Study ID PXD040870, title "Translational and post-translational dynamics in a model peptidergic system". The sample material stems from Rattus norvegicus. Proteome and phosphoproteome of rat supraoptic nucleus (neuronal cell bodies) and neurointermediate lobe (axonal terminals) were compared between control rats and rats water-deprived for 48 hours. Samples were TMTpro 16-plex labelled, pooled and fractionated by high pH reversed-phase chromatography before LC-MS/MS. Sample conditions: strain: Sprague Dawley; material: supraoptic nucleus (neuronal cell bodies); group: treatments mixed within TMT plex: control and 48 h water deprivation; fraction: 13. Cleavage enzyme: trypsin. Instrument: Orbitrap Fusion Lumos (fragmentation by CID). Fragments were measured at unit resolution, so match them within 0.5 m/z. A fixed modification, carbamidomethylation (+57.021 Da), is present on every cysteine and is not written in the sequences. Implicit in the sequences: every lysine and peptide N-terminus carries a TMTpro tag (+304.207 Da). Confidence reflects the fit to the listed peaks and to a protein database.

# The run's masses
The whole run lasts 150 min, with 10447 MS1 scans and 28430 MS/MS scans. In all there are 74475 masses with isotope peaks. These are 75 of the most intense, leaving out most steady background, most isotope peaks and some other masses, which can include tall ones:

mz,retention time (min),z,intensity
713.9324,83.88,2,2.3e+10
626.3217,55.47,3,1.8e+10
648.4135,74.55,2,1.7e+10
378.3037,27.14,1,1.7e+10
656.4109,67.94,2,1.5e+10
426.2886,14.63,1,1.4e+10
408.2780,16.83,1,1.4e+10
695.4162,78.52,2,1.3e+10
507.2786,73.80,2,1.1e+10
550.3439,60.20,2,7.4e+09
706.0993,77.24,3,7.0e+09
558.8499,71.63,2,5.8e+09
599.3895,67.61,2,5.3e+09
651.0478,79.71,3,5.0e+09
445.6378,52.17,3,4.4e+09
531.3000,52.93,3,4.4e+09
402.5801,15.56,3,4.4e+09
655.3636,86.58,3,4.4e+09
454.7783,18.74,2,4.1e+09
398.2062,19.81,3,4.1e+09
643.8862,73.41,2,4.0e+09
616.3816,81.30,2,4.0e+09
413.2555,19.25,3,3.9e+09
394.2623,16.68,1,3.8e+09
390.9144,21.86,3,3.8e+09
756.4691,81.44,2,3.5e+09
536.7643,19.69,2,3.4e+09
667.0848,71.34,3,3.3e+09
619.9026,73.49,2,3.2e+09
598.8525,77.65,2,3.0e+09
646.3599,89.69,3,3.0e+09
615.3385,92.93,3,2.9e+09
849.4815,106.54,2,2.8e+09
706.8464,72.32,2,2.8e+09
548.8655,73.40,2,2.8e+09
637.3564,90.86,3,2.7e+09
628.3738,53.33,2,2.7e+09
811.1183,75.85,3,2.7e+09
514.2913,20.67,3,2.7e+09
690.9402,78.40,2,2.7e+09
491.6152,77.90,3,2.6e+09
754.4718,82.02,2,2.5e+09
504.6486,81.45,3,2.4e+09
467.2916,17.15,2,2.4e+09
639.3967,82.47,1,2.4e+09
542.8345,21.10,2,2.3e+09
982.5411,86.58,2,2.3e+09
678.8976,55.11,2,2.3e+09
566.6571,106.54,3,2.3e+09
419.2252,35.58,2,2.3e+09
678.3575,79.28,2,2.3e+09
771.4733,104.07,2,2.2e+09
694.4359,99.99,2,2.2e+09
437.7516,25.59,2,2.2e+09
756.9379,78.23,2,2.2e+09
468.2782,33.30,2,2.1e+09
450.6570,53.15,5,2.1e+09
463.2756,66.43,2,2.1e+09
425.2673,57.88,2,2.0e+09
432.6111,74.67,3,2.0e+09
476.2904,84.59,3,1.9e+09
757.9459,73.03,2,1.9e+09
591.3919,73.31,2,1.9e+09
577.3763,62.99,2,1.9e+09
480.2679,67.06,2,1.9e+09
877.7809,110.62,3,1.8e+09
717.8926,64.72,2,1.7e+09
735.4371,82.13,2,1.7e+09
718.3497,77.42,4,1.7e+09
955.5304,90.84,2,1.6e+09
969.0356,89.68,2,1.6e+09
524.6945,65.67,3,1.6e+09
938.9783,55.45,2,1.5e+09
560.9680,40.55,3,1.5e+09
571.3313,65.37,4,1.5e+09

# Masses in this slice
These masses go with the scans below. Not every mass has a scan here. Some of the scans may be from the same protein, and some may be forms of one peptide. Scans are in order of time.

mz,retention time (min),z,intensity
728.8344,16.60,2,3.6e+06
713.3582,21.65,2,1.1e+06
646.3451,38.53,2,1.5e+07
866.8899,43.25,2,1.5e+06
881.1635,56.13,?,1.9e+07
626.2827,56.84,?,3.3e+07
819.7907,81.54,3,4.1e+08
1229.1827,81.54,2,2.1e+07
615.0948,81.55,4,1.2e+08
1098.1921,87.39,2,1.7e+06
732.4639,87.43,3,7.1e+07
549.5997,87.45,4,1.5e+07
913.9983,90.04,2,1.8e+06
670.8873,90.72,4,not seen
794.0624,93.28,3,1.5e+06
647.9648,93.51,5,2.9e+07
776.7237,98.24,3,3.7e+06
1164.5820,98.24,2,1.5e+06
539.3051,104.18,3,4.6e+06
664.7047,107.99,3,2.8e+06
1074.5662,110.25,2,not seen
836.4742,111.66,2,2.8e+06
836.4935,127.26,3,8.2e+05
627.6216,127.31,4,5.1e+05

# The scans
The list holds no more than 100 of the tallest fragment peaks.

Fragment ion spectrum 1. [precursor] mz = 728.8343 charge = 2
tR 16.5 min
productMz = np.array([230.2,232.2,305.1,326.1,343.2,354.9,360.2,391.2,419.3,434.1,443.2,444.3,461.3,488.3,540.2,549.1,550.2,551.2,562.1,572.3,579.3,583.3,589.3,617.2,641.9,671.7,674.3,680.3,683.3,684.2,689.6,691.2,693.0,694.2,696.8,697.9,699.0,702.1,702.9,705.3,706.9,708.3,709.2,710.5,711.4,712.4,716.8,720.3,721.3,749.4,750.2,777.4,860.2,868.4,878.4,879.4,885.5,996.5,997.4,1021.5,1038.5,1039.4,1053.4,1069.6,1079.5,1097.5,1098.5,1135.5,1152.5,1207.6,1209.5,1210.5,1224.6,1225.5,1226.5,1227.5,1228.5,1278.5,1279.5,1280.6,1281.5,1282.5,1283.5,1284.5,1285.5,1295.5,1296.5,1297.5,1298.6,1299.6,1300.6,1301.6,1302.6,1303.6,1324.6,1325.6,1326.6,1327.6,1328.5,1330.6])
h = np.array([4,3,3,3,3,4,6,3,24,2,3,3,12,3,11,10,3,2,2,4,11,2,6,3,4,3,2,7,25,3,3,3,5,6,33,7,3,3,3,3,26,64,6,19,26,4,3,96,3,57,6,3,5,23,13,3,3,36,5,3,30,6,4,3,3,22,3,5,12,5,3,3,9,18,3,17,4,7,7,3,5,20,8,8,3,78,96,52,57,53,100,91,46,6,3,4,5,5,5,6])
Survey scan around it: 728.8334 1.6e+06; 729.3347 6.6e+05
Interpretation: NCECQTQGR
Reliability: 0.99
Fragment matches: 232.2 [y2 +GR]; 360.2 [y3 +Q]; 461.3 [y4 +T]; 589.3 [y5 +Q]; 749.4 [y6 +C]; 878.4 [y7 +E]; 1038.5 [y8 +C]; 419.3 [b1 +N]; 579.3 [b2 +C]; 708.3 [b3 +E]; 868.4 [b4 +C]; 996.5 [b5 +Q]; 1097.5 [b6 +T]; 1225.5 [b7 +Q]; 1282.5 [b8 +G]; 343.2 [y3-NH3]; 443.2 [y4-H2O]; 572.3 [y5-NH3]; 1021.5 [y8-NH3]; 691.2 [b3-NH3]; 1079.5 [b6-H2O]; 1207.6 [b7-H2O]; 391.2 [a1]; 680.3 [a3]; 720.3 [p-H2O++]; 709.2 [b3 13C]; 750.2 [y6 13C]; 879.4 [y7 13C]; 997.4 [b5 13C]; 1039.4 [y8 13C]; 1098.5 [b6 13C]; 1226.5 [b7 13C]; 1283.5 [b8 13C]

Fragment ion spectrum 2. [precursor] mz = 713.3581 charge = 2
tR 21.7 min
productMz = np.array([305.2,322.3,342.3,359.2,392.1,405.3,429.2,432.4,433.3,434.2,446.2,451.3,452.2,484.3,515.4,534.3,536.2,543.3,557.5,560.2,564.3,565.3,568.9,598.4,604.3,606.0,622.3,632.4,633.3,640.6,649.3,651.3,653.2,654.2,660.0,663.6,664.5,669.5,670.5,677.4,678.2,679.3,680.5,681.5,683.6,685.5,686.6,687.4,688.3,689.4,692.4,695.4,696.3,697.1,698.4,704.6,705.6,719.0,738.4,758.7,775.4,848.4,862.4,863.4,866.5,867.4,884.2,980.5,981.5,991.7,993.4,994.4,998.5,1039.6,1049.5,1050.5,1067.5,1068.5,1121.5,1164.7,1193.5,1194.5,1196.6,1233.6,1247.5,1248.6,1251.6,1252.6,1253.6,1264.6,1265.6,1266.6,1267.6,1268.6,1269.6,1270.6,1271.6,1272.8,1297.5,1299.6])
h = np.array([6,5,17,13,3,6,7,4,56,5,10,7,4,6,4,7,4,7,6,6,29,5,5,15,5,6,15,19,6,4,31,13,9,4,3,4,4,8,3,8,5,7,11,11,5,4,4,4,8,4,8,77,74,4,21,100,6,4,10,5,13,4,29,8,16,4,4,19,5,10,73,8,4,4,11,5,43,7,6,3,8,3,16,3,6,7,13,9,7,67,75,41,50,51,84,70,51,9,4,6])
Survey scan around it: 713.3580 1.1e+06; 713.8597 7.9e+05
Interpretation: QMSSQNSPSR
Reliability: 0.99
Fragment matches: 359.2 [y3 +PSR]; 446.2 [y4 +S]; 560.2 [y5 +N]; 688.3 [y6 +Q]; 775.4 [y7 +S]; 862.4 [y8 +S]; 993.4 [y9 +M]; 433.3 [b1 +Q]; 564.3 [b2 +M]; 651.3 [b3 +S]; 738.4 [b4 +S]; 866.5 [b5 +Q]; 980.5 [b6 +N]; 1067.5 [b7 +S]; 1164.7 [b8 +P]; 1251.6 [b9 +S]; 342.3 [y3-NH3]; 429.2 [y4-NH3]; 543.3 [y5-NH3]; 848.4 [b5-H2O]; 1049.5 [b7-H2O]; 1233.6 [b9-H2O]; 405.3 [a1]; 1039.6 [a7]; 704.6 [p-H2O++]; 434.2 [b1 13C]; 565.3 [b2 13C]; 689.4 [y6 13C]; 863.4 [y8 13C]; 867.4 [b5 13C]; 981.5 [b6 13C]; 994.4 [y9 13C]; 1068.5 [b7 13C]; 1252.6 [b9 13C]

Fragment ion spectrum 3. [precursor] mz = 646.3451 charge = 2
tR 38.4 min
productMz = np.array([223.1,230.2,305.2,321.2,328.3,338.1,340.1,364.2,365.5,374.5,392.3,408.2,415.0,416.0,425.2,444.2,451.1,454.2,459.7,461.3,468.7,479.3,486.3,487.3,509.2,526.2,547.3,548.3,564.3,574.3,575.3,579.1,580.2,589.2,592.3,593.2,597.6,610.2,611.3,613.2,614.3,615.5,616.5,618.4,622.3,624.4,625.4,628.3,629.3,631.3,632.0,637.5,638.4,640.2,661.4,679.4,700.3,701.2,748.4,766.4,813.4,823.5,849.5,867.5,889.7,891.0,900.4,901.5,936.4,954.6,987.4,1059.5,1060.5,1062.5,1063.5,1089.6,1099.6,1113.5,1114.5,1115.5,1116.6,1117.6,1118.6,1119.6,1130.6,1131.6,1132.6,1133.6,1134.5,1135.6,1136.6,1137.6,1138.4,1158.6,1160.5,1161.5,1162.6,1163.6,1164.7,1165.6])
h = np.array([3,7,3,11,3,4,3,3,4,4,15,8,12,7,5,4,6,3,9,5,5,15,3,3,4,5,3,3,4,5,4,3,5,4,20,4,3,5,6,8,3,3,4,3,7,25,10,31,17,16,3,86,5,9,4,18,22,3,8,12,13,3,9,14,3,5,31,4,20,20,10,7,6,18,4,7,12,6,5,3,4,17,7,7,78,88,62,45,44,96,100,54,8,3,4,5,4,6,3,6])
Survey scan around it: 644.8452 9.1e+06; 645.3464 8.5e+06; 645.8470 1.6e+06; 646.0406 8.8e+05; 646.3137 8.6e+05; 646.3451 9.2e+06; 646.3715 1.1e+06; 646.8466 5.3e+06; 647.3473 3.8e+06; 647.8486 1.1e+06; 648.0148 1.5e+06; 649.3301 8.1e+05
Interpretation: SSISSTSYR
Reliability: 0.99
Fragment matches: 338.1 [y2 +YR]; 425.2 [y3 +S]; 526.2 [y4 +T]; 613.2 [y5 +S]; 700.3 [y6 +S]; 813.4 [y7 +I]; 900.4 [y8 +S]; 392.3 [b1 +S]; 479.3 [b2 +S]; 592.3 [b3 +I]; 679.4 [b4 +S]; 766.4 [b5 +S]; 867.5 [b6 +T]; 954.6 [b7 +S]; 1117.6 [b8 +Y]; 321.2 [y2-NH3]; 408.2 [y3-NH3]; 509.2 [y4-NH3]; 461.3 [b2-H2O]; 574.3 [b3-H2O]; 661.4 [b4-H2O]; 748.4 [b5-H2O]; 849.5 [b6-H2O]; 936.4 [b7-H2O]; 1099.6 [b8-H2O]; 364.2 [a1]; 564.3 [a3]; 1089.6 [a8]; 637.5 [p-H2O++]; 593.2 [b3 13C]; 614.3 [y5 13C]; 701.2 [y6 13C]; 901.5 [y8 13C]; 1118.6 [b8 13C]

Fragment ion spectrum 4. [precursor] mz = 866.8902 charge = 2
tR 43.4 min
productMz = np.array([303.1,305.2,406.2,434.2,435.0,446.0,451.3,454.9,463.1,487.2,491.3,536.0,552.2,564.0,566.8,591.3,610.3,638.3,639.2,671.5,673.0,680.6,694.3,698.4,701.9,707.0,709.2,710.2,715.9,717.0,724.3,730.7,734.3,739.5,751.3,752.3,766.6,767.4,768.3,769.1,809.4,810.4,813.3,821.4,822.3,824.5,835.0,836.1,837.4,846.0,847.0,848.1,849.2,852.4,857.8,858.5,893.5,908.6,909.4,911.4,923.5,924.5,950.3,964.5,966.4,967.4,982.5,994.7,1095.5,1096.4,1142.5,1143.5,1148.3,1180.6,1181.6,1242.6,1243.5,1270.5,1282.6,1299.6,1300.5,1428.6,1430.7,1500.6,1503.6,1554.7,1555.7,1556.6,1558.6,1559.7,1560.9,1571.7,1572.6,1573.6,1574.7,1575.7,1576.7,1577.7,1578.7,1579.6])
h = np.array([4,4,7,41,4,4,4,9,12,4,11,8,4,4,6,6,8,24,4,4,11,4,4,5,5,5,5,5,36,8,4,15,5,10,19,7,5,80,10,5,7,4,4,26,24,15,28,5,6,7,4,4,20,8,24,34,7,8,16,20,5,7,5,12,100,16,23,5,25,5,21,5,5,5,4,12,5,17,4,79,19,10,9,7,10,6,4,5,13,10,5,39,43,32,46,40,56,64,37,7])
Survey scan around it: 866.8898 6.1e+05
Interpretation: EGFEGSACQCQR
Reliability: 0.99
Fragment matches: 303.1 [y2 +QR]; 463.1 [y3 +C]; 591.3 [y4 +Q]; 751.3 [y5 +C]; 822.3 [y6 +A]; 909.4 [y7 +S]; 966.4 [y8 +G]; 1095.5 [y9 +E]; 1242.6 [y10 +F]; 1299.6 [y11 +G]; 434.2 [b1 +E]; 491.3 [b2 +G]; 638.3 [b3 +F]; 767.4 [b4 +E]; 824.5 [b5 +G]; 911.4 [b6 +S]; 982.5 [b7 +A]; 1142.5 [b8 +C]; 1270.5 [b9 +Q]; 1430.7 [b10 +C]; 1558.6 [b11 +Q]; 734.3 [y5-NH3]; 893.5 [b6-H2O]; 964.5 [b7-H2O]; 406.2 [a1]; 610.3 [a3]; 739.5 [a4]; 857.8 [p-H2O++]; 435.0 [b1 13C]; 639.2 [b3 13C]; 752.3 [y5 13C]; 768.3 [b4 13C]; 967.4 [y8 13C]; 1096.4 [y9 13C]; 1143.5 [b8 13C]; 1243.5 [y10 13C]; 1300.5 [y11 13C]; 1559.7 [b11 13C]

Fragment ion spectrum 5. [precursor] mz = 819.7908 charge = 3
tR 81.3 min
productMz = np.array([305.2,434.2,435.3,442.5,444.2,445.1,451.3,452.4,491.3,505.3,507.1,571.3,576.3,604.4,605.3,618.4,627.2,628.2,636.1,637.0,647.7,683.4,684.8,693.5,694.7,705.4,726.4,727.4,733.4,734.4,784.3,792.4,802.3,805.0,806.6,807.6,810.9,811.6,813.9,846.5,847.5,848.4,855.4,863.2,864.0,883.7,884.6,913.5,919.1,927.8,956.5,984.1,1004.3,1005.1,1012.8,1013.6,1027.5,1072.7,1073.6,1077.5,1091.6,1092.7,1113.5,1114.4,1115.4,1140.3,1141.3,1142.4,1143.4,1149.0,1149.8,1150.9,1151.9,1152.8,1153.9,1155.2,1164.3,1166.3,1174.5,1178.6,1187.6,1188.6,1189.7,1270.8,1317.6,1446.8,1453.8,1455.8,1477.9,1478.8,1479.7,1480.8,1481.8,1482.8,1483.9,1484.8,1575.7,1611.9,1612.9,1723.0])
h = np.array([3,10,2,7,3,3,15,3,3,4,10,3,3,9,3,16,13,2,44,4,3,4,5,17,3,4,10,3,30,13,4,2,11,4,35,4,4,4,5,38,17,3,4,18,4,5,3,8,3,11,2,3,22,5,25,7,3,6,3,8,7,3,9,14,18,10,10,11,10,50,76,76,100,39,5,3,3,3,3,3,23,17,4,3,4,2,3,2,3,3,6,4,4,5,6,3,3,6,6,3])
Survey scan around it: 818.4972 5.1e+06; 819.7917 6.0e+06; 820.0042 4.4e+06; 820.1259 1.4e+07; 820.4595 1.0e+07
Interpretation: EGLELPEDEEEKK
Reliability: 0.99
Fragment matches: 451.3 [y1 +K]; 883.7 [y2 +K]; 507.1 [y3++ +E]; 1270.8 [y5 +EE]; 636.1 [y5++]; 693.5 [y6++ +D]; 1611.9 [y8 +PE]; 806.6 [y8++]; 863.2 [y9++ +L]; 927.8 [y10++ +E]; 984.1 [y11++ +L]; 434.2 [b1 +E]; 491.3 [b2 +G]; 604.4 [b3 +L]; 733.4 [b4 +E]; 846.5 [b5 +L]; 1072.7 [b7 +PE]; 1187.6 [b8 +D]; 576.3 [a3]; 705.4 [a4]; 1004.3 [b12++ or y12-NH3++]; 1012.8 [y12++ or y3]; 435.3 [b1 13C]; 452.4 [y1 13C]; 605.3 [b3 13C]; 734.4 [b4 13C]; 847.5 [b5 13C]; 884.6 [y2 13C]; 1073.6 [b7 13C]; 1188.6 [b8 13C]; 1612.9 [y8 13C]

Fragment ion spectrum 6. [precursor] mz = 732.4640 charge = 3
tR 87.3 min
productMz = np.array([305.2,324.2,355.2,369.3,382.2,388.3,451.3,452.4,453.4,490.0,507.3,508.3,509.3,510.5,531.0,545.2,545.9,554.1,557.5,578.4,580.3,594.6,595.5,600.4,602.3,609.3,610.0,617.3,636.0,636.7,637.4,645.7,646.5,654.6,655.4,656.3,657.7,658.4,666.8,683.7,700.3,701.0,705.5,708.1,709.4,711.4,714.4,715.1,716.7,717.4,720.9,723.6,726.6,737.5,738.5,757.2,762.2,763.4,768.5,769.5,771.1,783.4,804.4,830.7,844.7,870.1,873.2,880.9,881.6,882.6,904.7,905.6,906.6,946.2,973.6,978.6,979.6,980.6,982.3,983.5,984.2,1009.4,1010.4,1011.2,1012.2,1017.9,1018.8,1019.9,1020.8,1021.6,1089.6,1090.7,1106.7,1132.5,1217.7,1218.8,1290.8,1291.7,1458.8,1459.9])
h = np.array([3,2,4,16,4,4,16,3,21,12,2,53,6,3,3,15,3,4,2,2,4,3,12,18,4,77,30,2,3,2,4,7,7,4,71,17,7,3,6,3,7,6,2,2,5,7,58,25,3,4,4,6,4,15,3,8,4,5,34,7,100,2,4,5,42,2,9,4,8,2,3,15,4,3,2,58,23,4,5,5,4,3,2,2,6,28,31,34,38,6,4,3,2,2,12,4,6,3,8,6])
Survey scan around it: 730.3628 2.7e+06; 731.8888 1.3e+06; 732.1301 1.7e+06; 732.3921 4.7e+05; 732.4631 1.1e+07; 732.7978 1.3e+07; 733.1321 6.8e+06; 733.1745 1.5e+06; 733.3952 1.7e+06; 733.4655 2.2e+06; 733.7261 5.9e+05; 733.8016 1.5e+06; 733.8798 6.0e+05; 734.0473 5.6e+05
Interpretation: KPAPSQPLLFGK
Reliability: 0.99
Fragment matches: 451.3 [y1 +K]; 508.3 [y2 +G]; 655.4 [y3 +F]; 768.5 [y4 +L]; 881.6 [y5 +L]; 978.6 [y6 +P]; 490.0 [y6++]; 1106.7 [y7 +Q]; 1290.8 [y9 +PS]; 1458.8 [y11 +PA]; 737.5 [b1 +K]; 369.3 [b1++]; 905.6 [b3 +PA]; 453.4 [b3++]; 1217.7 [b6 +PSQ]; 609.3 [b6++]; 714.4 [b8++ +PL]; 771.1 [b9++ +L]; 844.7 [b10++ +F]; 873.2 [b11++ +G]; 600.4 [b6-H2O++]; 452.4 [y1 13C]; 509.3 [y2 13C]; 656.3 [y3 13C]; 738.5 [b1 13C]; 769.5 [y4 13C]; 882.6 [y5 13C]; 906.6 [b3 13C]; 979.6 [y6 13C]; 1218.8 [b6 13C]; 1291.7 [y9 13C]; 1459.9 [y11 13C]

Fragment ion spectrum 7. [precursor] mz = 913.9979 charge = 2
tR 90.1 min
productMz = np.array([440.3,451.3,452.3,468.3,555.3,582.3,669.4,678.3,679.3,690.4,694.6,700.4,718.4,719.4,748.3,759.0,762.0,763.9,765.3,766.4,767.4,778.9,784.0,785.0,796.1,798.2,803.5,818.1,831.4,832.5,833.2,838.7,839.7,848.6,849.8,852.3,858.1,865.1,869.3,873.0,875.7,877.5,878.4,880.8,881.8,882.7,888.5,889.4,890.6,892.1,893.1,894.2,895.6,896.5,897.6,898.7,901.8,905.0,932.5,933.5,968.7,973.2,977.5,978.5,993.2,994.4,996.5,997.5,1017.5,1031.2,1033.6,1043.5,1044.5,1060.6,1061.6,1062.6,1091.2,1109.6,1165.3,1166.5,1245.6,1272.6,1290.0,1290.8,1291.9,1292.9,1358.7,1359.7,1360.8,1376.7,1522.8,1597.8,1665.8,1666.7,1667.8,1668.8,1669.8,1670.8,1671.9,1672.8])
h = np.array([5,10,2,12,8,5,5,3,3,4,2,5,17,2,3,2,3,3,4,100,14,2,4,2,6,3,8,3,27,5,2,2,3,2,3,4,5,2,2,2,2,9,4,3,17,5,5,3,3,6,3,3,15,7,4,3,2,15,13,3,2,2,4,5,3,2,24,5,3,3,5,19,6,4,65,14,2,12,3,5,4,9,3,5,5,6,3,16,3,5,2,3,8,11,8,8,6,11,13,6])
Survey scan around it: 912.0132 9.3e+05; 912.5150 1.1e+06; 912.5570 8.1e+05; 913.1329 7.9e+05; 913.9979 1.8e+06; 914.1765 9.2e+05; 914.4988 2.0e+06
Interpretation: YSYLTEPSMK
Reliability: 0.99
Fragment matches: 451.3 [y1 +K]; 582.3 [y2 +M]; 669.4 [y3 +S]; 766.4 [y4 +P]; 895.6 [y5 +E]; 996.5 [y6 +T]; 1109.6 [y7 +L]; 1272.6 [y8 +Y]; 1359.7 [y9 +S]; 468.3 [b1 +Y]; 555.3 [b2 +S]; 718.4 [b3 +Y]; 831.4 [b4 +L]; 932.5 [b5 +T]; 1061.6 [b6 +E]; 1245.6 [b8 +PS]; 1376.7 [b9 +M]; 877.5 [y5-H2O]; 978.5 [y6-H2O]; 700.4 [b3-H2O]; 1043.5 [b6-H2O]; 1358.7 [b9-H2O]; 440.3 [a1]; 690.4 [a3]; 803.5 [a4]; 1033.6 [a6]; 905.0 [p-H2O++]; 452.3 [y1 13C]; 719.4 [b3 13C]; 767.4 [y4 13C]; 832.5 [b4 13C]; 896.5 [y5 13C]; 933.5 [b5 13C]; 997.5 [y6 13C]; 1044.5 [b6-H2O 13C]; 1062.6 [b6 13C]; 1360.8 [y9 13C]

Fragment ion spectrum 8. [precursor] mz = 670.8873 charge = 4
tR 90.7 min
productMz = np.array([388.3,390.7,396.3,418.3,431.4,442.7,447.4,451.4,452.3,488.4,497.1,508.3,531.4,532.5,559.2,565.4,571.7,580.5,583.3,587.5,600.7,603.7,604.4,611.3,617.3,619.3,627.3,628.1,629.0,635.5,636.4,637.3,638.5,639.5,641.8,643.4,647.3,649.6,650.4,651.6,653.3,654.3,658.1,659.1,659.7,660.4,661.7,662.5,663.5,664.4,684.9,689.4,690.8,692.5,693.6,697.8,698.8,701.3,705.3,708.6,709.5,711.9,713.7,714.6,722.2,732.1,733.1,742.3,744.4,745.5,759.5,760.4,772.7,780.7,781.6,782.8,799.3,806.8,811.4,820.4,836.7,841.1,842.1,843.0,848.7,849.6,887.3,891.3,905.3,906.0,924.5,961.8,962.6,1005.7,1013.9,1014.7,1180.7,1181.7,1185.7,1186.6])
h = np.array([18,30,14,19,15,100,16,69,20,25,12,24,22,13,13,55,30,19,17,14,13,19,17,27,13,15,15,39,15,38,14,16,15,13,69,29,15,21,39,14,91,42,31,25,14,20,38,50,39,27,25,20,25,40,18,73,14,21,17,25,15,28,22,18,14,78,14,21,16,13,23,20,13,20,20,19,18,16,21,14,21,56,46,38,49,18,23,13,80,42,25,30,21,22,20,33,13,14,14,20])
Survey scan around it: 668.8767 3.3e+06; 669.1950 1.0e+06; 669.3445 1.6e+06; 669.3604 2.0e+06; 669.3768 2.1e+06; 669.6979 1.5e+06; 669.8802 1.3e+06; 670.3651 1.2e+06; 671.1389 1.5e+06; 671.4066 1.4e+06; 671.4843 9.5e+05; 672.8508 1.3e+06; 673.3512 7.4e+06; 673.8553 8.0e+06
Interpretation: VQQMAEQVHALKEEK
Reliability: 0.99
Fragment matches: 451.4 [y1 +K]; 580.5 [y2 +E]; 628.1 [y5++ +LKE]; 732.1 [y7++ +HA]; 660.4 [b3 +VQQ]; 658.1 [b12+++]; 452.3 [y1 13C]

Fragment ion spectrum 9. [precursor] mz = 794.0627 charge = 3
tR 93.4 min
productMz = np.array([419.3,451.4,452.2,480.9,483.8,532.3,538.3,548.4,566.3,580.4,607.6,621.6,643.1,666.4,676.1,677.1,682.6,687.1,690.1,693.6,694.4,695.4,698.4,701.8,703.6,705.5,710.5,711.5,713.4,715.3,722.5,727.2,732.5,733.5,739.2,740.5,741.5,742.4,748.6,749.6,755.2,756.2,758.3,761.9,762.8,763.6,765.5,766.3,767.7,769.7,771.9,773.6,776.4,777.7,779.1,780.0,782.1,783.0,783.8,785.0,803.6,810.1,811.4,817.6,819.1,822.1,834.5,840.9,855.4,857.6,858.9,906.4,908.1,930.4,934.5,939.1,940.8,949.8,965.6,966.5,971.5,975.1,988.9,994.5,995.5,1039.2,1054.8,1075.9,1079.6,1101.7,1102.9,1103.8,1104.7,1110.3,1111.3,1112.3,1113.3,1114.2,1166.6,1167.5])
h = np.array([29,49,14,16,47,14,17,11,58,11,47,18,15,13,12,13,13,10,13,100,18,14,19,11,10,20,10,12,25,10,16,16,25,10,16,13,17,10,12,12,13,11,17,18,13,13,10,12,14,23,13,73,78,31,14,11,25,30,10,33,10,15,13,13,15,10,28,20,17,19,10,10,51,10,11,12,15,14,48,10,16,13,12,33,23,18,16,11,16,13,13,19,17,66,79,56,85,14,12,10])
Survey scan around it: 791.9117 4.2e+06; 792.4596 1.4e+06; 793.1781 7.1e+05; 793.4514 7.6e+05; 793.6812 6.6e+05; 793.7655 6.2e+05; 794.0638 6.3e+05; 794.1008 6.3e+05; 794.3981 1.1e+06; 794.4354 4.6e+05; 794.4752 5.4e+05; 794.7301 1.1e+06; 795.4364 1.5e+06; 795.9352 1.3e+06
Interpretation: GGFREDQWEEEFDK
Reliability: 0.99
Fragment matches: 451.4 [y1 +K]; 713.4 [y3 +FD]; 971.5 [y5 +EE]; 765.5 [y9++]; 419.3 [b2 +GG]; 722.5 [b4 +FR]; 483.8 [b6++ +ED]; 705.5 [b9++ +QWE]; 965.6 [b13++]; 538.3 [a3]; 566.3 [y2 or b3]; 834.5 [b11++ or b5-NH3]; 908.1 [y11++ or b12++]; 452.2 [y1 13C]

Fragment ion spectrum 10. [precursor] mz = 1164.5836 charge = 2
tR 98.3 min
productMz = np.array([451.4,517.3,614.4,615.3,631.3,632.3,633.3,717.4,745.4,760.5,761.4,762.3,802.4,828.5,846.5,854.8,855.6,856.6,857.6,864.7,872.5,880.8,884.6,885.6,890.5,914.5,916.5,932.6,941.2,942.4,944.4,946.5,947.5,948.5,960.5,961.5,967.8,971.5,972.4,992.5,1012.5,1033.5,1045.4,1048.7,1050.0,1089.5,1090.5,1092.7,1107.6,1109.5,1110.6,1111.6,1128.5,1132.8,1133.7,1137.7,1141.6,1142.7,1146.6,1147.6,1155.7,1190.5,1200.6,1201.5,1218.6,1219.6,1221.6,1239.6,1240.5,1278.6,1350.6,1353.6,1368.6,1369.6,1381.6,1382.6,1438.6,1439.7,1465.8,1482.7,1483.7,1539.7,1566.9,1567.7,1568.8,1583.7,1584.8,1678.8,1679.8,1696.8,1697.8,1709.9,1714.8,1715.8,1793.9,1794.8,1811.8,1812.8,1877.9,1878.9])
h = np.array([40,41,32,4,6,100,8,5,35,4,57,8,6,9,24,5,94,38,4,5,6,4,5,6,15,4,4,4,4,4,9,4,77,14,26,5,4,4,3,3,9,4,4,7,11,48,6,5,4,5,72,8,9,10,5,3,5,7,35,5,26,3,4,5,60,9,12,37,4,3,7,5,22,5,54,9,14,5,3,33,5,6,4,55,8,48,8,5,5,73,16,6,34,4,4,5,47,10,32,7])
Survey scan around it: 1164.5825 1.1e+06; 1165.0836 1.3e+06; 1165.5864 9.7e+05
Interpretation: PDDITNEEYGEFYK
Reliability: 0.99
Fragment matches: 451.4 [y1 +K]; 614.4 [y2 +Y]; 761.4 [y3 +F]; 890.5 [y4 +E]; 947.5 [y5 +G]; 1110.6 [y6 +Y]; 1239.6 [y7 +E]; 1368.6 [y8 +E]; 1482.7 [y9 +N]; 1583.7 [y10 +T]; 1696.8 [y11 +I]; 1811.8 [y12 +D]; 517.3 [b2 +PD]; 632.3 [b3 +D]; 745.4 [b4 +I]; 846.5 [b5 +T]; 960.5 [b6 +N]; 1089.5 [b7 +E]; 1218.6 [b8 +E]; 1381.6 [b9 +Y]; 1438.6 [b10 +G]; 1567.7 [b11 +E]; 1714.8 [b12 +F]; 1877.9 [b13 +Y]; 872.5 [y4-H2O]; 1221.6 [y7-H2O]; 1350.6 [y8-H2O]; 1465.8 [y9-NH3]; 1678.8 [y11-H2O]; 1793.9 [y12-H2O]; 828.5 [b5-H2O]; 942.4 [b6-H2O]; 1200.6 [b8-H2O]; 1201.5 [b8-NH3]; 717.4 [a4]; 932.6 [a6]; 1190.5 [a8]; 1539.7 [a11]; 1155.7 [p-H2O++]; 633.3 [b3 13C]; 762.3 [y3 13C]; 948.5 [y5 13C]; 961.5 [b6 13C]; 1090.5 [b7 13C]; 1111.6 [y6 13C]; 1219.6 [b8 13C]; 1240.5 [y7 13C]; 1369.6 [y8 13C]; 1382.6 [b9 13C]; 1439.7 [b10 13C]; 1483.7 [y9 13C]; 1568.8 [b11 13C]; 1584.8 [y10 13C]; 1697.8 [y11 13C]; 1715.8 [b12 13C]; 1812.8 [y12 13C]; 1878.9 [b13 13C]

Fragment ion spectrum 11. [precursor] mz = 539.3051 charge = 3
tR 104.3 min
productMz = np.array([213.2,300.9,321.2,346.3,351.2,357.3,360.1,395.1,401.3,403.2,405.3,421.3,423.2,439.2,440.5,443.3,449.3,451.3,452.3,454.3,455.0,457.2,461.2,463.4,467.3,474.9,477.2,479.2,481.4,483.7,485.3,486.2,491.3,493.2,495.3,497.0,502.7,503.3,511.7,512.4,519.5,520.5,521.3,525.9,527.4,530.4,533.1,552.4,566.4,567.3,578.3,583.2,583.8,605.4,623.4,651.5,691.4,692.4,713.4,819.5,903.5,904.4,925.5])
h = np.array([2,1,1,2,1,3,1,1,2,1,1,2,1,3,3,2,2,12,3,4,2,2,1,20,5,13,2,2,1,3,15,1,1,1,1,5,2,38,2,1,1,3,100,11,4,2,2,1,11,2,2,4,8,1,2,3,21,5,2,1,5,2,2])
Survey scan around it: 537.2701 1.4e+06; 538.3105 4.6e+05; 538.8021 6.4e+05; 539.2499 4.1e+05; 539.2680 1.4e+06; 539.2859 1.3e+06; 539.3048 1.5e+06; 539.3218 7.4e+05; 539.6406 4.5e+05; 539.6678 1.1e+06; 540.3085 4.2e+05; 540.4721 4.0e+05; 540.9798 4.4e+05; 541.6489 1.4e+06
Interpretation: LCLPDFDK
Reliability: 0.99
Fragment matches: 451.3 [y1 +K]; 566.4 [y2 +D]; 713.4 [y3 +F]; 357.3 [y3++]; 463.4 [y5++ +PD]; 578.3 [b2 +LC]; 691.4 [b3 +L]; 903.5 [b5 +PD]; 525.9 [b6++ +F]; 454.3 [y5-H2O++]; 567.3 [y2 13C]; 692.4 [b3 13C]; 904.4 [b5 13C]

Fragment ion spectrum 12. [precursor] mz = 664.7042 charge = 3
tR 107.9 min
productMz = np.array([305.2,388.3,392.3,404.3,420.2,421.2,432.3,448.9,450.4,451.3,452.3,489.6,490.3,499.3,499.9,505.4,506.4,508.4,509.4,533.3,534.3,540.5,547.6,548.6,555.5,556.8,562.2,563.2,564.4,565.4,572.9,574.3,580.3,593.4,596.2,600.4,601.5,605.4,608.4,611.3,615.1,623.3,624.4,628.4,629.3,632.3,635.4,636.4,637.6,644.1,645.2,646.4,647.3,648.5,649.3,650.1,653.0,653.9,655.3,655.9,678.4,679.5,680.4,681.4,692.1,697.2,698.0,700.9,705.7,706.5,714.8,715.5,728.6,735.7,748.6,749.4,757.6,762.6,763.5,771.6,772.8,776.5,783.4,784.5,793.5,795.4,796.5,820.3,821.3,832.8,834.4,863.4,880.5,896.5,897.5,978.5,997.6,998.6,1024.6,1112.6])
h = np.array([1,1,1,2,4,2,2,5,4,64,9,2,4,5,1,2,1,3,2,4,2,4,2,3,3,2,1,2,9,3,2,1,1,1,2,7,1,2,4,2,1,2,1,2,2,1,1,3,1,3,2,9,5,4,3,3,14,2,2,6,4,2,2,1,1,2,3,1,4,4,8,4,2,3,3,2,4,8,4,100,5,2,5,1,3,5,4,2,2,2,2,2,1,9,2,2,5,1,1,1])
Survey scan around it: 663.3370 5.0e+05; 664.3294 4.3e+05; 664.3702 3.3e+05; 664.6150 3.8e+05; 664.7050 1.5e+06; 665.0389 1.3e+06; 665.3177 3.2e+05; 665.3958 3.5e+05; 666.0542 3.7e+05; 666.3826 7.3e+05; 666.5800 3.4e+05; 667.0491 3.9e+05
Interpretation: VTMFLTDSNN(+0.98)IK
Reliability: 0.55
Close rivals: VTMFLTDSN(+0.98)NIK - 0.40
The fragments leave the site open.
Fragment matches for the leading candidate: 451.3 [y1 +K]; 564.4 [y2 +I]; 793.5 [y4 +NN(+0.98)]; 404.3 [b1 +V]; 636.4 [b3 +TM]; 783.4 [b4 +F]; 896.5 [b5 +L]; 997.6 [b6 +T]; 499.3 [b6++]; 600.4 [b8++ +DS]; 714.8 [b10++ +NN(+0.98)]; 771.6 [b11++ +I]; 762.6 [b11-H2O++]; 608.4 [a3]; 452.3 [y1 13C]; 565.4 [y2 13C]; 784.5 [b4 13C]; 897.5 [b5 13C]; 998.6 [b6 13C]

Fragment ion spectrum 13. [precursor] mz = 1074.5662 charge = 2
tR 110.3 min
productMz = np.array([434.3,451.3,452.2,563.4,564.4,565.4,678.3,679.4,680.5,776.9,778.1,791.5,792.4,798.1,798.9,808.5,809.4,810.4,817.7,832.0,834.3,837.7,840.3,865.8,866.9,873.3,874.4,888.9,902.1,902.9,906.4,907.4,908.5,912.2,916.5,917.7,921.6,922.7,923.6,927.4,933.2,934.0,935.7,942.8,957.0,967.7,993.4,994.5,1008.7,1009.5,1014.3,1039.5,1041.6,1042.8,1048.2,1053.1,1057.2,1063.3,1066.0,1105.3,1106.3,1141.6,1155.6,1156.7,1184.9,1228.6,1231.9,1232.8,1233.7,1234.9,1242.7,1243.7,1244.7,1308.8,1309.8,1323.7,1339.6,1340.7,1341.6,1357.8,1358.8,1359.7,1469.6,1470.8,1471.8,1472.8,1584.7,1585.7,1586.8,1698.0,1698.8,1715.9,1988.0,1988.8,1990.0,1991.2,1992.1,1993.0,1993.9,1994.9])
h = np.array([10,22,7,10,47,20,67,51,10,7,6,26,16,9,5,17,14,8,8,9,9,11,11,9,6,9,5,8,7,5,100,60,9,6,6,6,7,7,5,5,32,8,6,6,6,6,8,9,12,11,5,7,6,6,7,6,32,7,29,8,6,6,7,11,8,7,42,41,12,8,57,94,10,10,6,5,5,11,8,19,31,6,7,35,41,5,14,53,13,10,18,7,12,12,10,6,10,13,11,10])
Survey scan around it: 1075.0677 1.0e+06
Interpretation: EEDLN(+0.98)SFSIEDLK
Reliability: 0.99
Fragment matches: 451.3 [y1 +K]; 564.4 [y2 +L]; 808.5 [y4 +ED]; 921.6 [y5 +I]; 1008.7 [y6 +S]; 1155.6 [y7 +F]; 1242.7 [y8 +S]; 1357.8 [y9 +N(+0.98)]; 1470.8 [y10 +L]; 1585.7 [y11 +D]; 434.3 [b1 +E]; 563.4 [b2 +E]; 678.3 [b3 +D]; 906.4 [b5 +LN(+0.98)]; 993.4 [b6 +S]; 1469.6 [b10]; 1584.7 [b11 +D]; 1339.6 [y9-H2O]; 1323.7 [b9-NH3]; 791.5 [b4 or y4-NH3]; 1340.7 [b9 or y9-NH3]; 452.2 [y1 13C]; 565.4 [y2 13C]; 907.4 [b5 13C]; 1586.8 [y11 13C]

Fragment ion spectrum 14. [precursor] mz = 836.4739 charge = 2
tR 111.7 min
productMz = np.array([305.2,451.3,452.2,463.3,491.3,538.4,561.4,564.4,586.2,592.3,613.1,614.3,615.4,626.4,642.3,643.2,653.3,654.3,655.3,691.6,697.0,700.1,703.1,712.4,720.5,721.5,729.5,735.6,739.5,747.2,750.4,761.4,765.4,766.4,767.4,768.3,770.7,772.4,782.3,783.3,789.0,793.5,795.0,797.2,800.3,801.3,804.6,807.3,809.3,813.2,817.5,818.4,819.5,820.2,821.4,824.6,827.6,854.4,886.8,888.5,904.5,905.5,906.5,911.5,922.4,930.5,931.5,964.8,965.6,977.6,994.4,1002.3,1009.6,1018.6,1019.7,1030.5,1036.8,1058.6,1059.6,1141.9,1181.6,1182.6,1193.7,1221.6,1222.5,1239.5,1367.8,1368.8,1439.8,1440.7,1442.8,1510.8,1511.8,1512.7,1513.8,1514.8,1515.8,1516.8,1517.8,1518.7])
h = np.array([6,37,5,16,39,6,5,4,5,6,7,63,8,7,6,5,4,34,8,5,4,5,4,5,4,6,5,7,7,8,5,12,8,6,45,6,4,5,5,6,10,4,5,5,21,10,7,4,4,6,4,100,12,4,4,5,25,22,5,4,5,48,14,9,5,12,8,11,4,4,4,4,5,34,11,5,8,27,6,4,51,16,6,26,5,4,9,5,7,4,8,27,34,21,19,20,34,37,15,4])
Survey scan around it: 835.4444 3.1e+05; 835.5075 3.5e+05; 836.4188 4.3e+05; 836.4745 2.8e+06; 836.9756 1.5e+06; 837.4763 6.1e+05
Interpretation: WYLSGFYK
Reliability: 0.99
Fragment matches: 451.3 [y1 +K]; 614.3 [y2 +Y]; 761.4 [y3 +F]; 818.4 [y4 +G]; 905.5 [y5 +S]; 1018.6 [y6 +L]; 1181.6 [y7 +Y]; 491.3 [b1 +W]; 654.3 [b2 +Y]; 767.4 [b3 +L]; 854.4 [b4 +S]; 911.5 [b5 +G]; 1058.6 [b6 +F]; 1221.6 [b7 +Y]; 888.5 [y5-NH3]; 463.3 [a1]; 626.4 [a2]; 739.5 [a3]; 1030.5 [a6]; 827.6 [p-H2O++]; 452.2 [y1 13C]; 615.4 [y2 13C]; 655.3 [b2 13C]; 768.3 [b3 13C]; 819.5 [y4 13C]; 906.5 [y5 13C]; 1019.7 [y6 13C]; 1059.6 [b6 13C]; 1182.6 [y7 13C]; 1222.5 [b7 13C]

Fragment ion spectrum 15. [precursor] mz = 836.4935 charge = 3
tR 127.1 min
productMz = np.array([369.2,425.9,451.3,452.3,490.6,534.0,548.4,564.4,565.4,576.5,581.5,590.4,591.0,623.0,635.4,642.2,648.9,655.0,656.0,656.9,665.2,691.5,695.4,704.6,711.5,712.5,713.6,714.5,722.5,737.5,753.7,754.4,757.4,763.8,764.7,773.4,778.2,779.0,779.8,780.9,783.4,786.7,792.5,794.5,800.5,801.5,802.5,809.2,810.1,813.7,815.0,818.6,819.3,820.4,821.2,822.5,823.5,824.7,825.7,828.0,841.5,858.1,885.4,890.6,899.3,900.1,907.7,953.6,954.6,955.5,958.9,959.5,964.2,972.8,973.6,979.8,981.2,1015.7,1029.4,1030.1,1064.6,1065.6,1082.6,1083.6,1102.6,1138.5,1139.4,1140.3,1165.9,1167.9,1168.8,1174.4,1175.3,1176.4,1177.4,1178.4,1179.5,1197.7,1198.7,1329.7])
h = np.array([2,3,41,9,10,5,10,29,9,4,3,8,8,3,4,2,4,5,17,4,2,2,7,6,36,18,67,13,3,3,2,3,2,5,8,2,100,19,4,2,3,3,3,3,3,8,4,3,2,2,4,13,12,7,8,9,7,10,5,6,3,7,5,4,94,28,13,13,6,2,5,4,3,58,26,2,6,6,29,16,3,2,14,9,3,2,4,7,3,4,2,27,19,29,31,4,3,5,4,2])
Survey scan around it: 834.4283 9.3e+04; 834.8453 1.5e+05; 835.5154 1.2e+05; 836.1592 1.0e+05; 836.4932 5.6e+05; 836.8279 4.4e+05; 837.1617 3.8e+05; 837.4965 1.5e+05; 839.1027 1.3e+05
Interpretation: KIESLMDEIEFLK
Reliability: 0.99
Fragment matches: 451.3 [y1 +K]; 564.4 [y2 +L]; 711.5 [y3 +F]; 953.6 [y5 +IE]; 1082.6 [y6 +E]; 1197.7 [y7 +D]; 737.5 [b1 +K]; 490.6 [b3++ +IE]; 713.6 [b7++]; 778.2 [b8++ +E]; 899.3 [b10++ +IE]; 972.8 [b11++ +F]; 1029.4 [b12++ +L]; 656.0 [b6++ or y8-H2O++]; 452.3 [y1 13C]; 565.4 [y2 13C]; 712.5 [y3 13C]; 954.6 [y5 13C]; 1083.6 [y6 13C]; 1198.7 [y7 13C]

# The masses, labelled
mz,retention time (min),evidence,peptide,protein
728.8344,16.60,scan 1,NCECQTQGR,Itgb2
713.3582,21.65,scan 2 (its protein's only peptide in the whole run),QMSSQNSPSR,Ncoa1 (rests on one peptide)
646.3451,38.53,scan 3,SSISSTSYR,Prph
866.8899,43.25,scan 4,EGFEGSACQCQR,Itgb2
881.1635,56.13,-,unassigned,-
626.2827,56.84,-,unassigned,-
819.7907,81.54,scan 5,EGLELPEDEEEKK,Hsp90aa1 (or a close relative)
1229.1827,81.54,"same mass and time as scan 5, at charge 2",EGLELPEDEEEKK,Hsp90aa1 (or a close relative)
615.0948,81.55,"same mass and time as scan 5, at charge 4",EGLELPEDEEEKK,Hsp90aa1 (or a close relative)
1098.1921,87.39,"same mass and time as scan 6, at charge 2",KPAPSQPLLFGK,Bcat2
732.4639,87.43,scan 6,KPAPSQPLLFGK,Bcat2
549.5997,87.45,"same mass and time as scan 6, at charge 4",KPAPSQPLLFGK,Bcat2
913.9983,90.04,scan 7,YSYLTEPSMK,Ank3
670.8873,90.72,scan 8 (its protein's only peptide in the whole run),VQQMAEQVHALKEEK,Golga2 (rests on one peptide)
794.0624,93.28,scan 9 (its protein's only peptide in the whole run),GGFREDQWEEEFDK,Ttc4 (rests on one peptide)
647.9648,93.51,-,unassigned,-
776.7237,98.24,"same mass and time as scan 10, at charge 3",PDDITNEEYGEFYK,Hsp90aa1
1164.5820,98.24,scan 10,PDDITNEEYGEFYK,Hsp90aa1
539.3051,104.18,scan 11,LCLPDFDK,Bcat2
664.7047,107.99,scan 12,VTMFLTDSNN(+0.98)IK (site uncertain),Kars1
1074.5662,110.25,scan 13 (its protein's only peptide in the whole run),EEDLN(+0.98)SFSIEDLK,Lta4h (rests on one peptide)
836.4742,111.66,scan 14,WYLSGFYK,Osbpl8
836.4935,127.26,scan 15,KIESLMDEIEFLK,Prph
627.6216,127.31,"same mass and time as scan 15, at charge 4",KIESLMDEIEFLK,Prph

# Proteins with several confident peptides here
- Scans 1 and 4: 2 peptides of Integrin beta (Itgb2, A0A9K3Y824). These scans cover residues 480-488 and 566-577 of its 768 residues.
- Scans 3 and 15: 2 peptides of Peripherin (Prph, P21807). These scans cover residues 10-18 and 214-226 of its 468 residues.
- Scans 5 and 10: 2 peptides of Heat shock protein HSP 90-alpha (Hsp90aa1, P82995). These scans cover residues 302-315 and 548-560 of its 733 residues. 1 of the peptides could also come from a close relative.
- Scans 6 and 11: 2 peptides of Branched-chain-amino-acid aminotransferase, mitochondrial (Bcat2, O35854). These scans cover residues 48-59 and 135-142 of its 393 residues.